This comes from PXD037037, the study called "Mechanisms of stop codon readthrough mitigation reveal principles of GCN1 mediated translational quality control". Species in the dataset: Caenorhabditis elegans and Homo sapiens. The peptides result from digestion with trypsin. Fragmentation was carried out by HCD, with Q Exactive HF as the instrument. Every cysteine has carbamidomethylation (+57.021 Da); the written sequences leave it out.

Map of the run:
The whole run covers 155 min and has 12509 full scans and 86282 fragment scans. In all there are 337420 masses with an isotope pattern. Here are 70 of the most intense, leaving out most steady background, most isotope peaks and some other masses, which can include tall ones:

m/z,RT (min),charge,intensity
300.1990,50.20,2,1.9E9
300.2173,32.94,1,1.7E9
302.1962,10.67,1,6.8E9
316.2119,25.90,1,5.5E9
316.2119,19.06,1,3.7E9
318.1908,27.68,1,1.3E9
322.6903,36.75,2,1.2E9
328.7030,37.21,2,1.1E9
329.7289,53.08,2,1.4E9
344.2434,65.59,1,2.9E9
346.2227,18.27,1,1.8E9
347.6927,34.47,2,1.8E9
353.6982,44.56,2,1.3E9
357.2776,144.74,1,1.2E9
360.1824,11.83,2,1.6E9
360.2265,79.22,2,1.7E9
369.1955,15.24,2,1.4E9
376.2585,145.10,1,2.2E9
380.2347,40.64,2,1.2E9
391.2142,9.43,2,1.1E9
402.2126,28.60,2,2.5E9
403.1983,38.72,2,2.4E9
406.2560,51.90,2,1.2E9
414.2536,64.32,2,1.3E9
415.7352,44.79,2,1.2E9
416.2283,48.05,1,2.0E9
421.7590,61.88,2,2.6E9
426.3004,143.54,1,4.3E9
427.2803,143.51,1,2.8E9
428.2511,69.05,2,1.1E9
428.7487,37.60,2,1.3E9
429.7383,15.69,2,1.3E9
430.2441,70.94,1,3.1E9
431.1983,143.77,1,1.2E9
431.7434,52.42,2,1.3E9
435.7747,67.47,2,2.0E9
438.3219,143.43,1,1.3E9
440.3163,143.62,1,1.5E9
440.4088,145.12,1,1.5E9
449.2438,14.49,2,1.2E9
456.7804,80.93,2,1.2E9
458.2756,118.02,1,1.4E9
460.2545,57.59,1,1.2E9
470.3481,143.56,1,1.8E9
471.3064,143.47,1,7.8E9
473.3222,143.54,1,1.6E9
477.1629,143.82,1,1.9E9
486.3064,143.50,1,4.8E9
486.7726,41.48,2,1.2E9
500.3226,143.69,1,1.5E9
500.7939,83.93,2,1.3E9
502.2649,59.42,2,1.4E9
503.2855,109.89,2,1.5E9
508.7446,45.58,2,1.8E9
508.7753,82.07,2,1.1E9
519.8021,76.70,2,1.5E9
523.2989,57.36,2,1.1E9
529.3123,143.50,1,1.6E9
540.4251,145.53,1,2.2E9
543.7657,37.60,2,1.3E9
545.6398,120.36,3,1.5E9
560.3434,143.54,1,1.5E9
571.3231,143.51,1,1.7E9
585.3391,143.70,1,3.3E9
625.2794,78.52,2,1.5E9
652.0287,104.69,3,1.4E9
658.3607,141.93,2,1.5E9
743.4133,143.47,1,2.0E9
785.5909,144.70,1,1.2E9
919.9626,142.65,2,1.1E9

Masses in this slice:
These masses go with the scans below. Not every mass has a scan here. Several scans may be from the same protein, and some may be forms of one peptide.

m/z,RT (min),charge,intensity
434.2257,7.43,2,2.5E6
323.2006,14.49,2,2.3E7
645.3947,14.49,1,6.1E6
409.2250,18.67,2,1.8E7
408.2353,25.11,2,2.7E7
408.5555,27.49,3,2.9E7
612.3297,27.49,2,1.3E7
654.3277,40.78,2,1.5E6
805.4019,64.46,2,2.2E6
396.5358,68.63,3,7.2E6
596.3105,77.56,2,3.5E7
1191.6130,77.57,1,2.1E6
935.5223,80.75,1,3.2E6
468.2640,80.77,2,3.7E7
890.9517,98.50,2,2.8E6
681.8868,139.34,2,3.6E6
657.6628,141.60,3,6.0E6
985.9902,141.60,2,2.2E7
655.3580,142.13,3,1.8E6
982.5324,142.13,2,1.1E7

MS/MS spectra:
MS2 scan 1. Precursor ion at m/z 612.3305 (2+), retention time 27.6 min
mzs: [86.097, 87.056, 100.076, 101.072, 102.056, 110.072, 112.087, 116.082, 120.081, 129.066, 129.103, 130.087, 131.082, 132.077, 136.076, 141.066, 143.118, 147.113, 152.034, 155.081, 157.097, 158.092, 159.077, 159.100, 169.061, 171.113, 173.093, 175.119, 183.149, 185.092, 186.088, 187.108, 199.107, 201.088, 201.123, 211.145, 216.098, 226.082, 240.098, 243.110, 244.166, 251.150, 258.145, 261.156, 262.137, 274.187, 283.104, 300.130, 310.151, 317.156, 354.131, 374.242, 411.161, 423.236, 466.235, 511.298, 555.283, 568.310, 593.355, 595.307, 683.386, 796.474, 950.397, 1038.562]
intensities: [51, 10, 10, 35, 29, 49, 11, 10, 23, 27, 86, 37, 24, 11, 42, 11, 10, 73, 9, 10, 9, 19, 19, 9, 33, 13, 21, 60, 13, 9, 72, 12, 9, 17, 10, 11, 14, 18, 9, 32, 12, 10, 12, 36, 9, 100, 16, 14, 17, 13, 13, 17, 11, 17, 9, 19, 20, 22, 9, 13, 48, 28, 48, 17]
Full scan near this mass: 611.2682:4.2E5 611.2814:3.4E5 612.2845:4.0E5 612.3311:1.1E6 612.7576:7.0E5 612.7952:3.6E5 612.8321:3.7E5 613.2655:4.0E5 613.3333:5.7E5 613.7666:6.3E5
Explained peaks:
y1	147.113
y2	261.156
y3	374.242
y4	511.298
y6	683.386
y7	796.474
y9	1038.562
b2	186.088
b3	300.130
y1-H2O	129.103
y1-NH3	130.087
b2-NH3	169.061
b3-NH3	283.104
b4-NH3	411.161
a2	158.092
internal ATH	310.151
internal IATH	423.236
immonium L/I	86.097
immonium N	87.056
immonium Q	101.072
immonium H	110.072
Interpretation: GQNQIATHLNK (confident, 99%)

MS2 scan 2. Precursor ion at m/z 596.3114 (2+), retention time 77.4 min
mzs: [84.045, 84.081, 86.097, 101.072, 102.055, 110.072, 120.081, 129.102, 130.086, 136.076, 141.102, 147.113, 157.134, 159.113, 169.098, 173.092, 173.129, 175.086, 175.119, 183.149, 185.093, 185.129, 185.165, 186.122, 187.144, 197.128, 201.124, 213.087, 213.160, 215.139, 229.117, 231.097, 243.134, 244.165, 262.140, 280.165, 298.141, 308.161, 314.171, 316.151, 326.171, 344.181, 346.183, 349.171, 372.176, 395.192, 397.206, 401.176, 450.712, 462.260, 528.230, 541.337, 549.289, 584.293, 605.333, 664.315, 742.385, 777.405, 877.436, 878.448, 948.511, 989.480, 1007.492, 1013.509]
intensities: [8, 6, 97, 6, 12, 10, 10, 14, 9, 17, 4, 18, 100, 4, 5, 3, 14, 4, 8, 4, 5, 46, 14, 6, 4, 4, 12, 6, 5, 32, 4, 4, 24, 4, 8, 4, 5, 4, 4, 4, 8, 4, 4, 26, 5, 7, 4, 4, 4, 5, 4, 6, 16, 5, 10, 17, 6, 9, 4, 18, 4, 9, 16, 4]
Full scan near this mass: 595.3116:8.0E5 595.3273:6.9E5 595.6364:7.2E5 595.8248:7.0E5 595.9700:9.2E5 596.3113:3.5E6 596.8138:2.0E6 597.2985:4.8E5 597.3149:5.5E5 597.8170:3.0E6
Explained peaks:
y1	147.113
y2	262.140
y3	349.171
y4	462.260
y5	549.289
y6	664.315
y7	777.405
y8	878.448
y9	1007.492
b2	185.129
b3	314.171
y1-H2O	129.102
y1-NH3	130.086
y9-H2O	989.480
b4-H2O	397.206
a2	157.134
internal SI-CO	173.129
internal TL-CO	187.144
internal TL-H2O	197.128
internal SI	201.124
internal ET-H2O	213.087
internal TL	215.139
internal LD	229.117
internal ET	231.097
internal LE	243.134
internal LDS-H2O	298.141
internal LDS	316.151
internal LET-H2O	326.171
internal LET	344.181
immonium E-H2O	84.045
immonium K-NH3	84.081
immonium L/I	86.097
immonium E	102.055
Interpretation: ALETLDSISDK (confident, 99%)

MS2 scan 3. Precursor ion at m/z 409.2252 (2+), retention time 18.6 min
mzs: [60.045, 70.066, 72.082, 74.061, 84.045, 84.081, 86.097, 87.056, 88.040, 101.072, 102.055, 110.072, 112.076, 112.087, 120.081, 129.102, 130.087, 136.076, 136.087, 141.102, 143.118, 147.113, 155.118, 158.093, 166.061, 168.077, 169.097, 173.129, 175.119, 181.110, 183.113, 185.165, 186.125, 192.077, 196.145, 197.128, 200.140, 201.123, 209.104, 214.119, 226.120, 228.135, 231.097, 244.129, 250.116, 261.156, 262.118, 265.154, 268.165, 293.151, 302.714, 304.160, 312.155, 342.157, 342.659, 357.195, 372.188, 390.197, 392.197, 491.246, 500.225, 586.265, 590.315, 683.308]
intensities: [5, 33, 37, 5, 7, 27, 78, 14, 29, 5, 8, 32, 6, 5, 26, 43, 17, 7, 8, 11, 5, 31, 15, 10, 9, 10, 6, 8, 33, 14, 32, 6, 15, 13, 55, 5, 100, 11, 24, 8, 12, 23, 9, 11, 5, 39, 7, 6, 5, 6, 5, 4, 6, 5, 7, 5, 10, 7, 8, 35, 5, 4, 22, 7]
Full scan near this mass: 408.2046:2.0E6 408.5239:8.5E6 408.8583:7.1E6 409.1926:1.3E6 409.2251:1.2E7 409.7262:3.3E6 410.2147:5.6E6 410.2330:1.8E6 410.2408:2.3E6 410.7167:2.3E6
Explained peaks:
y1	147.113
y2	261.156
y3	390.197
y4	491.246
y5	590.315
b2	228.135
y1-H2O	129.102
y1-NH3	130.087
y2-NH3	244.129
y3-H2O	372.188
a1	87.056
a2	200.140
immonium V	72.082
immonium T	74.061
immonium E-H2O	84.045
immonium K-NH3	84.081
immonium L/I	86.097
immonium E	102.055
Interpretation: NLVTENK (confident, 99%)

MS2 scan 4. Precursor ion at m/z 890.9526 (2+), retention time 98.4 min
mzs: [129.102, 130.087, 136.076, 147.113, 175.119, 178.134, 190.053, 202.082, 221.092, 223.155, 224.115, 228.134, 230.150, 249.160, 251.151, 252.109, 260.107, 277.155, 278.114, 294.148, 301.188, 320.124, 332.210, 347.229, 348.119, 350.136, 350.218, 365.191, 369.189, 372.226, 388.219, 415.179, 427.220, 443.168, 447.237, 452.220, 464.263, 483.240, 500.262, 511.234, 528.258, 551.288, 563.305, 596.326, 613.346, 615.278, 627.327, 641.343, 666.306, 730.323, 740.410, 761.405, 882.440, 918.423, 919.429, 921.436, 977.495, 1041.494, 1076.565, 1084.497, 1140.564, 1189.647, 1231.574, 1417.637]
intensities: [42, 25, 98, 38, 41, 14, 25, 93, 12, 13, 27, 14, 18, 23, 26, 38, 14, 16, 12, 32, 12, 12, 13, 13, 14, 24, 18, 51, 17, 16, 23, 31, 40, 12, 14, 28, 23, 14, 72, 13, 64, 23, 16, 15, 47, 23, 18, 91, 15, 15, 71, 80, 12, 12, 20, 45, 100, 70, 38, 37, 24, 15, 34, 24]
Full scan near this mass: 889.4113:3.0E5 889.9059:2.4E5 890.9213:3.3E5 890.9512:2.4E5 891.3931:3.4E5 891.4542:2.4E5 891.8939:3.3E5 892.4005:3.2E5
Explained peaks:
y1	147.113
y2	294.148
y4	452.220
y5	615.278
y9	1041.494
y10	1140.564
y11 2+	627.327
b2	277.155
b4	528.258
b5	641.343
b6	740.410
y1-H2O	129.102
y1-NH3	130.087
y2-CH4SO	230.150
y3-CH4SO	301.188
y4-CH4SO	388.219
y6-CH4SO	666.306
y9-CH4SO	977.495
y10-CH4SO	1076.565
y11-CH4SO	1189.647
b4-NH3	511.234
a2	249.160
a4	500.262
a5	613.346
prec-NH3 2+	882.440
internal HLV	350.218
internal PTID	427.220
internal NHLV	464.263
immonium Y	136.076
Interpretation: IYNHLVPTIDYSAM[Oxidation]K (confident, 99%)
Probably mixed in: SNYGEFYCPTTDSLK/2 at m/z 891.39, with b2 202.082, y3 347.229, y5 563.305, y7 761.405, y8 921.436, y9 1084.497, y10 1231.574, y12 1417.637

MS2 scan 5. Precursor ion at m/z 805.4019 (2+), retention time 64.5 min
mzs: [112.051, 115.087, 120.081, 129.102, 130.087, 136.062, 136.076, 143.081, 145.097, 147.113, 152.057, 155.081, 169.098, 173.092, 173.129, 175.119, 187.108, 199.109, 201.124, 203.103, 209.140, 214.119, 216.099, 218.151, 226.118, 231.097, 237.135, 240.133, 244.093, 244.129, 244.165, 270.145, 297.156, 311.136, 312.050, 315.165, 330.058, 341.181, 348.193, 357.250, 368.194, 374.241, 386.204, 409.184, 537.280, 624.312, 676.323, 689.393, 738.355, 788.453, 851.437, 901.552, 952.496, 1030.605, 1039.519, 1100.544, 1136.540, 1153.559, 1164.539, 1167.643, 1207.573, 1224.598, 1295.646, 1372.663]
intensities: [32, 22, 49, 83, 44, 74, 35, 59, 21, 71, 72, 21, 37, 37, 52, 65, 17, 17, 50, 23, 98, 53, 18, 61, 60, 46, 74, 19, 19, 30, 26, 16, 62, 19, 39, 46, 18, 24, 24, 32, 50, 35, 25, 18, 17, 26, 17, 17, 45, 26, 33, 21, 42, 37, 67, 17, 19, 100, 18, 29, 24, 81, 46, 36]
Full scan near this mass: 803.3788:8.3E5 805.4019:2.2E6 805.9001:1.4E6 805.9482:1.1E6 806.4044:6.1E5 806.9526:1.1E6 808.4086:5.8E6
Explained peaks:
y1	175.119
y4	537.280
y5	624.312
y6	738.355
y7	851.437
y9	1039.519
y10	1153.559
y11	1224.598
y12	1295.646
b2	143.081
b3	214.119
b4	315.165
b5	386.204
y10-NH3	1136.540
y11-NH3	1207.573
b4-H2O	297.156
b5-H2O	368.194
a2	115.087
internal AAT-H2O	226.118
internal AAT	244.129
immonium F	120.081
Interpretation: AAATAANSTINSTFNR (confident, 99%)

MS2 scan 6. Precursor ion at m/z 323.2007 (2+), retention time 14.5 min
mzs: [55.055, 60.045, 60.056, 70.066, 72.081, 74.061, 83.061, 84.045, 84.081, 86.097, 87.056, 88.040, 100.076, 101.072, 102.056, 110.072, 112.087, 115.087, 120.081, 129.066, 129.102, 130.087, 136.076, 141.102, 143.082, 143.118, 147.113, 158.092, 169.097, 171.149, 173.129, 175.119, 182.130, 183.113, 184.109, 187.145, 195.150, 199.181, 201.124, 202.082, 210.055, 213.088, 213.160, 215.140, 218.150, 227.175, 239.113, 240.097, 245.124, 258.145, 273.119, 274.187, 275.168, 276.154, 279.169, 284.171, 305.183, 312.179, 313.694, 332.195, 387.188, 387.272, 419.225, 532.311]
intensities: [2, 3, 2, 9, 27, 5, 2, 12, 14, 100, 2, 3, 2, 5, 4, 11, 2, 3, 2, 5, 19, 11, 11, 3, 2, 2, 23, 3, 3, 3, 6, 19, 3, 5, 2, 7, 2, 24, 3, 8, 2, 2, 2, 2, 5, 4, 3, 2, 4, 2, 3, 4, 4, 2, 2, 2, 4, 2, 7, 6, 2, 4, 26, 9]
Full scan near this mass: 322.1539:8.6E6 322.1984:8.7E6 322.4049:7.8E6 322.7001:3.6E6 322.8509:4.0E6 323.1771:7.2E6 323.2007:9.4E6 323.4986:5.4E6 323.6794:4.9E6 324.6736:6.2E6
Explained peaks:
y1	147.113
y2	218.150
y4	332.195
y5	419.225
y6	532.311
b2	227.175
y1-H2O	129.102
y1-NH3	130.087
y2-NH3	201.124
y3-NH3	258.145
a2	199.181
internal GA-CO	101.072
internal GA	129.066
internal SGG	202.082
internal SGGA	273.119
immonium S	60.045
immonium K-NH3	84.081
immonium L/I	86.097
Interpretation: LLSGGAK (fairly confident, 95%)

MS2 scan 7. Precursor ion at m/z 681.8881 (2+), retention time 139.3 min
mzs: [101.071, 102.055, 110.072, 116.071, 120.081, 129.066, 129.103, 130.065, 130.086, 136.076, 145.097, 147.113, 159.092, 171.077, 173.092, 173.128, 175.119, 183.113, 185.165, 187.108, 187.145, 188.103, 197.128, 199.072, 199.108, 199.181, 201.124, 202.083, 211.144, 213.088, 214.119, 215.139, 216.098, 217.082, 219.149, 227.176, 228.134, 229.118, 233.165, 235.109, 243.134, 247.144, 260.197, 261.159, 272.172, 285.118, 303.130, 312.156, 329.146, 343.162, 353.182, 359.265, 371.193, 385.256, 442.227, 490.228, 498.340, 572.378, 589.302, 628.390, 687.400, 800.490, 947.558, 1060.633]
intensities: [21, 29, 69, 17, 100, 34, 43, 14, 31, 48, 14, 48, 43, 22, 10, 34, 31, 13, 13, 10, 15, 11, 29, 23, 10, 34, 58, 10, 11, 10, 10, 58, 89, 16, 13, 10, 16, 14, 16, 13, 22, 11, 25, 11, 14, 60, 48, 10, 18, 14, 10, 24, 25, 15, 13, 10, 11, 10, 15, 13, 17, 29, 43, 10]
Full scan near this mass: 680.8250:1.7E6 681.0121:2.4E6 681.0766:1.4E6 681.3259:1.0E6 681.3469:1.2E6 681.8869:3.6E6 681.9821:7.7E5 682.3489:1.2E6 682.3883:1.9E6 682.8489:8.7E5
Explained peaks:
y1	147.113
y2	260.197
y3	359.265
y5	572.378
y6	687.400
y7	800.490
y8	947.558
y9	1060.633
b2	216.098
b3	303.130
y1-H2O	129.103
y1-NH3	130.086
b2-NH3	199.072
b3-H2O	285.118
a2	188.103
internal DNV	329.146
internal LDN	343.162
internal LDNV	442.227
internal FLDN	490.228
immonium F	120.081
Interpretation: TNSLFLDNVVLK (confident, 99%)

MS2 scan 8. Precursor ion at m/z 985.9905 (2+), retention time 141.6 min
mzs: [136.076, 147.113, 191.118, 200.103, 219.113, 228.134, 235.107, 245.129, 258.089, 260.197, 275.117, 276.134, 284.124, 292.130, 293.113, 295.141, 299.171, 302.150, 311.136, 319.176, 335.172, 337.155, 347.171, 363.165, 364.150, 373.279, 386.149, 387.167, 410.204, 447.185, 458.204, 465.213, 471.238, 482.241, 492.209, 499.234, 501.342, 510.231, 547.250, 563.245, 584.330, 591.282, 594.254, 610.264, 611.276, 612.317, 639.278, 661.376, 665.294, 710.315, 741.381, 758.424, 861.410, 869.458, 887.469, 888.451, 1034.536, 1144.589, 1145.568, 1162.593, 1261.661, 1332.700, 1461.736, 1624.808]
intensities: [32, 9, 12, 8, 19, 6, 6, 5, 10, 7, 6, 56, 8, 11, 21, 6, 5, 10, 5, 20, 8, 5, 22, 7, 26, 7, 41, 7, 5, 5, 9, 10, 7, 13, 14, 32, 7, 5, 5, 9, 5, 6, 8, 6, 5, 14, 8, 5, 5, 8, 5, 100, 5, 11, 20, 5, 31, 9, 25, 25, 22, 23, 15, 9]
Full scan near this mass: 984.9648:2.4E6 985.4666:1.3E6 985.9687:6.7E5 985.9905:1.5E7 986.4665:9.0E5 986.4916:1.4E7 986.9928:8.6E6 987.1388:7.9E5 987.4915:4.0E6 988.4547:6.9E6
Explained peaks:
y1	147.113
y2	260.197
y3	373.279
y4	501.342
y5	661.376
y6	758.424
y7	887.469
y8	1034.536
y9	1162.593
y10	1261.661
y11	1332.700
y12	1461.736
y13	1624.808
b2	219.113
b3	276.134
b4	347.171
b5	510.231
b6	639.278
b7	710.315
y7-H2O	869.458
y9-H2O	1144.589
y9-NH3	1145.568
a2	191.118
a4	319.176
a5	482.241
internal AGA	200.103
internal VQ	228.134
internal AY	235.107
internal PC	258.089
internal GAY	292.130
internal YE	293.113
internal AVQ	299.171
internal AGAY	363.165
internal AYE	364.150
internal PCQ	386.149
internal PCQL	499.234
internal PCQLL	612.317
immonium Y	136.076
Interpretation: FAGAYEAVQFEPCQLLK (confident, 99%)

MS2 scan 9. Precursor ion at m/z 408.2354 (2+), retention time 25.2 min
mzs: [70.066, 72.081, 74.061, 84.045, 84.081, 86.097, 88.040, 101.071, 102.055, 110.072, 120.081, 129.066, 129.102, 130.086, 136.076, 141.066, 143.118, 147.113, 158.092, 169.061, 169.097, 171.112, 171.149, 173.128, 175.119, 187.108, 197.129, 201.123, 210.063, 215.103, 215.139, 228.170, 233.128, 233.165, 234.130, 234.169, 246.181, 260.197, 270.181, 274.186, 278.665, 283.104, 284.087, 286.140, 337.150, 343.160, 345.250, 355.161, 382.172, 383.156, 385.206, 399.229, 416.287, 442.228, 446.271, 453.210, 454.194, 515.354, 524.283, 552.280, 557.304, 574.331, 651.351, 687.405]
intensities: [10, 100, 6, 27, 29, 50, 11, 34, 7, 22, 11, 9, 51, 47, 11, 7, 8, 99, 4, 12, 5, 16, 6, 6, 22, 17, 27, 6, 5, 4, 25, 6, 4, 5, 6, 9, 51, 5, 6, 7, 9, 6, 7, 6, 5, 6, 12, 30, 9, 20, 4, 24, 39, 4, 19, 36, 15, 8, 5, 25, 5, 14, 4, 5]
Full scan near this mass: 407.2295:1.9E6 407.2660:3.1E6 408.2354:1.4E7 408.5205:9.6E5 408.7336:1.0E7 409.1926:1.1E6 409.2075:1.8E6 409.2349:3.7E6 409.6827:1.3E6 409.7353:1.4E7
Explained peaks:
y1	147.113
y2	246.181
y3	345.250
y4	416.287
y5	515.354
y7	687.405
y1-H2O	129.102
y1-NH3	130.086
y2-H2O	228.170
b2-NH3	169.061
b3-H2O	283.104
b3-NH3	284.087
b4-H2O	382.172
b4-NH3	383.156
b5-H2O	453.210
b5-NH3	454.194
b6-H2O	552.280
b7-H2O	651.351
a1	101.071
a2	158.092
prec-H2O 2+	399.229
internal VA-CO	143.118
internal VA	171.112
internal DV-CO	187.108
internal DV	215.103
internal VAV	270.181
internal DVA	286.140
internal GDVA	343.160
internal DVAV	385.206
immonium V	72.081
immonium Q-NH3	84.045
immonium K-NH3	84.081
immonium D	88.040
Interpretation: QGDVAVVK (confident, 99%)

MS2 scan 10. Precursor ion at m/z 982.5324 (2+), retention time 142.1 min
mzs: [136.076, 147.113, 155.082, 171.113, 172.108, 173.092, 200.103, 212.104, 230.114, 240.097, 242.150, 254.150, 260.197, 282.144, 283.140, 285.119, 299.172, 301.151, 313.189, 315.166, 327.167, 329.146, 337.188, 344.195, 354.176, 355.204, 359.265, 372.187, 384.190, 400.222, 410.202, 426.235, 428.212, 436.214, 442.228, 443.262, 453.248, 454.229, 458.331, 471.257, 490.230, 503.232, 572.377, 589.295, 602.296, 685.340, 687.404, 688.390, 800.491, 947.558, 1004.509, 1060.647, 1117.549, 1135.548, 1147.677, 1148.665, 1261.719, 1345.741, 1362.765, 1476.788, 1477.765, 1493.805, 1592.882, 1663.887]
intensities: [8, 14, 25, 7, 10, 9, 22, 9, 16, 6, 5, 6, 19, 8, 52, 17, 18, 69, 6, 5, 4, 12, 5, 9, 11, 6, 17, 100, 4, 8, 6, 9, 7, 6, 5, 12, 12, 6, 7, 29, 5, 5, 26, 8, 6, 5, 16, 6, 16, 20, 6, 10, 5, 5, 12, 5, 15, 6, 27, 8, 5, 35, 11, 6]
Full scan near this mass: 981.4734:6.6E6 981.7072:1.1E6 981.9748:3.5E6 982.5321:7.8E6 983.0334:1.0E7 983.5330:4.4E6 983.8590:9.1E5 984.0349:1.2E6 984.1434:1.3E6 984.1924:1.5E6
Compared with scan 7, this peptide measures about 601.29 Da heavier. Recurring here: scan 7's y1, y2, y3, y5, y6, y7, y8 and y9.
Explained peaks:
y1	147.113
y2	260.197
y3	359.265
y4	458.331
y5	572.377
y6	687.404
y7	800.491
y8	947.558
y9	1060.647
y10	1147.677
y11	1261.719
y12	1362.765
y13	1493.805
y14	1592.882
b2	173.092
b3	301.151
b4	372.187
b5	471.257
b6	602.296
y12-NH3	1345.741
y13-NH3	1476.788
b2-H2O	155.082
b3-H2O	283.140
b4-H2O	354.176
b5-H2O	453.248
b5-NH3	454.229
b7-H2O	685.340
a4	344.195
a5	443.262
internal AV	171.113
internal QA-CO	172.108
internal QA	200.103
internal TQ-H2O	212.104
internal TQ	230.114
internal QAV	299.172
internal NVV	313.189
internal NSL	315.166
internal DNV	329.146
internal TQAV	400.222
internal DNVV	428.212
internal LDNV	442.228
internal FLDN	490.230
Interpretation: ATQAVMTNSLFLDNVVLK (confident, 99%)

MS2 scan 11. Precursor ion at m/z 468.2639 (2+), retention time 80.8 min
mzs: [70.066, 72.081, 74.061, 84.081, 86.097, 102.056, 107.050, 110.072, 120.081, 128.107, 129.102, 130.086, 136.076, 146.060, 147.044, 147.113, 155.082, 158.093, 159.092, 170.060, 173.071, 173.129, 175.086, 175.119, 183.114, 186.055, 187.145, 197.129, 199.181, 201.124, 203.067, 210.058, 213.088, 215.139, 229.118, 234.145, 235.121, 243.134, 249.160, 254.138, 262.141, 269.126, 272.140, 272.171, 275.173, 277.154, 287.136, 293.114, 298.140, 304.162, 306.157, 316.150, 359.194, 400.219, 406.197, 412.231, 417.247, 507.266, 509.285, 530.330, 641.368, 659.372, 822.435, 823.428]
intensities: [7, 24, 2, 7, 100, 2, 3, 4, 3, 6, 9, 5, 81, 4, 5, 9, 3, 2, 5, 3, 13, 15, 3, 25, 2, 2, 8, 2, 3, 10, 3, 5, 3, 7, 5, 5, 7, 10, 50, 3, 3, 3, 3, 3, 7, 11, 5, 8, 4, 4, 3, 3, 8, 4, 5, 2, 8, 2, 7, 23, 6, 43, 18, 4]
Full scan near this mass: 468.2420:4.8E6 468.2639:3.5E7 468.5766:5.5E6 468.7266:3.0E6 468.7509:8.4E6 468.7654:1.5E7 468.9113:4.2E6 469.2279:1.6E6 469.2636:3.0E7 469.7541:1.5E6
Explained peaks:
y1	175.119
y2	304.162
y3	417.247
y4	530.330
y5	659.372
y6	822.435
b2	277.154
b3	406.197
y1-NH3	158.093
y2-NH3	287.136
y3-NH3	400.219
y5-H2O	641.368
a2	249.160
internal EL-CO	215.139
internal EL	243.134
internal YE	293.114
immonium L/I	86.097
immonium E	102.056
immonium Y	136.076
Interpretation: LYELIER (confident, 98%)

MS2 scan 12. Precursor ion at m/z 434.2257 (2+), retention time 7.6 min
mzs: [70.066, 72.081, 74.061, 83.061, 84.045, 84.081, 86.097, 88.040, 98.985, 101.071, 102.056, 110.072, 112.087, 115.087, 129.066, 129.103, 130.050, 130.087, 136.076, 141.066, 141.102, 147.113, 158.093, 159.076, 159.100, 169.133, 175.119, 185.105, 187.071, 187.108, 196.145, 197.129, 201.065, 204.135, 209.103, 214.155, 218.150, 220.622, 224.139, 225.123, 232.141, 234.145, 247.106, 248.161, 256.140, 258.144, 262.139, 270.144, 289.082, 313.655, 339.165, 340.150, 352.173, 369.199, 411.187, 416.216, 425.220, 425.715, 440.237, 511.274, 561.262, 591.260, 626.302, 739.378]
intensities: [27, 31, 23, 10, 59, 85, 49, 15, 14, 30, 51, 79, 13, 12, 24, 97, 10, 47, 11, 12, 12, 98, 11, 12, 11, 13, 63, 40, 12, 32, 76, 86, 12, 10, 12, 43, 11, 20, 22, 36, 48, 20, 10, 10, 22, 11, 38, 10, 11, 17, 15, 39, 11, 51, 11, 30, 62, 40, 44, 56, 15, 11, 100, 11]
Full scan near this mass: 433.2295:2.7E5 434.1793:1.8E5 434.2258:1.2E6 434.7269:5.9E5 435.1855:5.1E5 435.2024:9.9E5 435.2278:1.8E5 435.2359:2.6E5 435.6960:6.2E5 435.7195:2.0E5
Explained peaks:
y1	175.119
y2	232.141
y3	369.199
y4	440.237
y4 2+	220.622
y5	511.274
y5 2+	256.140
y6	626.302
y6 2+	313.655
y7	739.378
y1-NH3	158.093
y3-NH3	352.173
b2-H2O	224.139
b2-NH3	225.123
b3-H2O	339.165
b3-NH3	340.150
b4-NH3	411.187
a1	101.071
a2	214.155
prec-H2O 2+	425.220
prec-NH3 2+	425.715
internal DA-CO	159.076
internal DA	187.071
internal AH	209.103
immonium Q-NH3	84.045
immonium L/I	86.097
immonium D	88.040
immonium H	110.072
immonium R-NH3	112.087
Interpretation: QLDAAHGR (confident, 99%)

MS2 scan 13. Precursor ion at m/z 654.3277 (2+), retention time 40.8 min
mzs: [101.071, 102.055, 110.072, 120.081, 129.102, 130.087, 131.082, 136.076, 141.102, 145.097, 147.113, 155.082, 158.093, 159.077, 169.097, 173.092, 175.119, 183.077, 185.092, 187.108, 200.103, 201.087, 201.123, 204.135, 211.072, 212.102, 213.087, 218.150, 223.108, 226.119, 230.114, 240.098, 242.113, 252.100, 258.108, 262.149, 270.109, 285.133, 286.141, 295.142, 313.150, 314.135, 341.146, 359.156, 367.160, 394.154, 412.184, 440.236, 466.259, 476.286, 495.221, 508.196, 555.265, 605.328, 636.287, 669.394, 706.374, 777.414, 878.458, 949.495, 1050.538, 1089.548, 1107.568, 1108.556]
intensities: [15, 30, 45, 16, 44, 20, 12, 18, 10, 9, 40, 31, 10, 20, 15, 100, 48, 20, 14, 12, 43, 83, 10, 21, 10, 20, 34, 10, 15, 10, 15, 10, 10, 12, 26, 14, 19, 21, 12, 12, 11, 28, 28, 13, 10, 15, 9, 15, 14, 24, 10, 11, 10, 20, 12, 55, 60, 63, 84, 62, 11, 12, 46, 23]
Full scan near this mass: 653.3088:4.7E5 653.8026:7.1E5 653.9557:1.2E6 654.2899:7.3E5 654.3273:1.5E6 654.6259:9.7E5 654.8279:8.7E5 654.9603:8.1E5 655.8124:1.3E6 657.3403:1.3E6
Explained peaks:
y1	175.119
y2	262.149
y4	476.286
y5	605.328
y6	706.374
y7	777.414
y8	878.458
y9	949.495
y10	1050.538
y11	1107.568
b2	201.087
b3	258.108
b4	359.156
y1-NH3	158.093
y11-H2O	1089.548
b2-H2O	183.077
b3-H2O	240.098
b4-H2O	341.146
b5-H2O	412.184
a2	173.092
a3	230.114
internal GT-CO	131.082
internal GT	159.077
internal LS	201.123
immonium E	102.055
Interpretation: AEGTATATETLSR (confident, 99%)

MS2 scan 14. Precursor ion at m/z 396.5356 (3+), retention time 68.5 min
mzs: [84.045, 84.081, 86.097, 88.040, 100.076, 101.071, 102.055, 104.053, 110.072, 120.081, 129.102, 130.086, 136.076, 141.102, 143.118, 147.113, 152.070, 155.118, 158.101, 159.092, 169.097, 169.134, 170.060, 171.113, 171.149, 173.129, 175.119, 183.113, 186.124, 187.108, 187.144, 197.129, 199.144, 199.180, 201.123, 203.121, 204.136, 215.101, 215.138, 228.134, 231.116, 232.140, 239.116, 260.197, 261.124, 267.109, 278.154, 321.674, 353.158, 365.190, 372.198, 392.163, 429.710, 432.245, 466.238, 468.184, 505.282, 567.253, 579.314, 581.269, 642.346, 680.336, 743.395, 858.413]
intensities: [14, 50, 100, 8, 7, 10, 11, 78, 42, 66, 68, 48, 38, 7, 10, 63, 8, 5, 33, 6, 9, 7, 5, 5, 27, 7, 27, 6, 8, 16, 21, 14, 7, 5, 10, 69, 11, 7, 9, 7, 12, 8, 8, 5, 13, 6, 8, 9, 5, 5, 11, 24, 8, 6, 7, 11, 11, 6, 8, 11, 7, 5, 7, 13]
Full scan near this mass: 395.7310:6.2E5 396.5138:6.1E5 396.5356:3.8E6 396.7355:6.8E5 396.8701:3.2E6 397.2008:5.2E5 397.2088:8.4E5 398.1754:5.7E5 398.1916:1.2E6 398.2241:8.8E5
Explained peaks:
y1	147.113
y2	278.154
y4	505.282
y5	642.346
y5 2+	321.674
y6	743.395
y6 2+	372.198
y7	858.413
y7 2+	429.710
b2	231.116
y1-H2O	129.102
y1-NH3	130.086
y2-NH3	261.124
a2	203.121
internal VV-CO	171.149
internal VD-CO	187.108
internal VV	199.144
internal VD	215.101
internal NL	228.134
internal TH	239.116
internal THN	353.158
internal THNL	466.238
internal DTHN	468.184
immonium K-NH3	84.081
immonium L/I	86.097
immonium D	88.040
immonium M	104.053
immonium H	110.072
Interpretation: MVVDTHNLMK (confident, 99%)

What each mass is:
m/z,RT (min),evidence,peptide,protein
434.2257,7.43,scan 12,QLDAAHGR,hgrs-1
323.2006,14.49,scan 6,LLSGGAK,lem-2 (or a close relative)
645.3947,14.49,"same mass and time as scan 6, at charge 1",LLSGGAK,lem-2 (or a close relative)
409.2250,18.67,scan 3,NLVTENK,hgrs-1
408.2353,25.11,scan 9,QGDVAVVK,ech-1.2
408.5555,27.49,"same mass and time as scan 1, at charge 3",GQNQIATHLNK,ech-1.2
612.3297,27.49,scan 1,GQNQIATHLNK,ech-1.2
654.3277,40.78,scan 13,AEGTATATETLSR,ech-1.2
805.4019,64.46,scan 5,AAATAANSTINSTFNR,lem-2
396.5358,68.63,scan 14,MVVDTHNLMK,hgrs-1
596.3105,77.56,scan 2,ALETLDSISDK,cct-5
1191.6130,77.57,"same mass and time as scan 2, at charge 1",ALETLDSISDK,cct-5
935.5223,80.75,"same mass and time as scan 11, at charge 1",LYELIER,lem-2 (or a close relative)
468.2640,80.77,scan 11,LYELIER,lem-2 (or a close relative)
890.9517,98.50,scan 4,IYNHLVPTIDYSAM[Oxidation]K,ech-1.2
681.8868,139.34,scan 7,TNSLFLDNVVLK,ech-1.2
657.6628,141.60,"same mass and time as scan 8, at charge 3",FAGAYEAVQFEPCQLLK,ech-1.2
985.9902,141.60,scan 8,FAGAYEAVQFEPCQLLK,ech-1.2
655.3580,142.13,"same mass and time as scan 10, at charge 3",ATQAVMTNSLFLDNVVLK,ech-1.2
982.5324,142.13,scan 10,ATQAVMTNSLFLDNVVLK,ech-1.2

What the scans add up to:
- Scans 1, 4, 7, 8, 9, 10 and 13: 7 peptides of Trifunctional enzyme subunit alpha, mitochondrial (ech-1.2, Q9GYT0). These scans cover residues 64-71, 127-139, 286-303, 417-427, 442-456 and 754-770 of its 781 residues.
- Scans 3, 12 and 14: 3 peptides of Hepatocyte growth factor-regulated tyrosine kinase substrate (hgrs-1, Q17796). These scans cover residues 91-97, 124-133 and 230-237 of its 729 residues.
- Scans 5, 6 and 11: 3 peptides of LEM protein 2 (lem-2, Q9XTB5). These scans cover residues 41-47, 84-99 and 414-420 of its 500 residues. 2 of the peptides could also come from a close relative.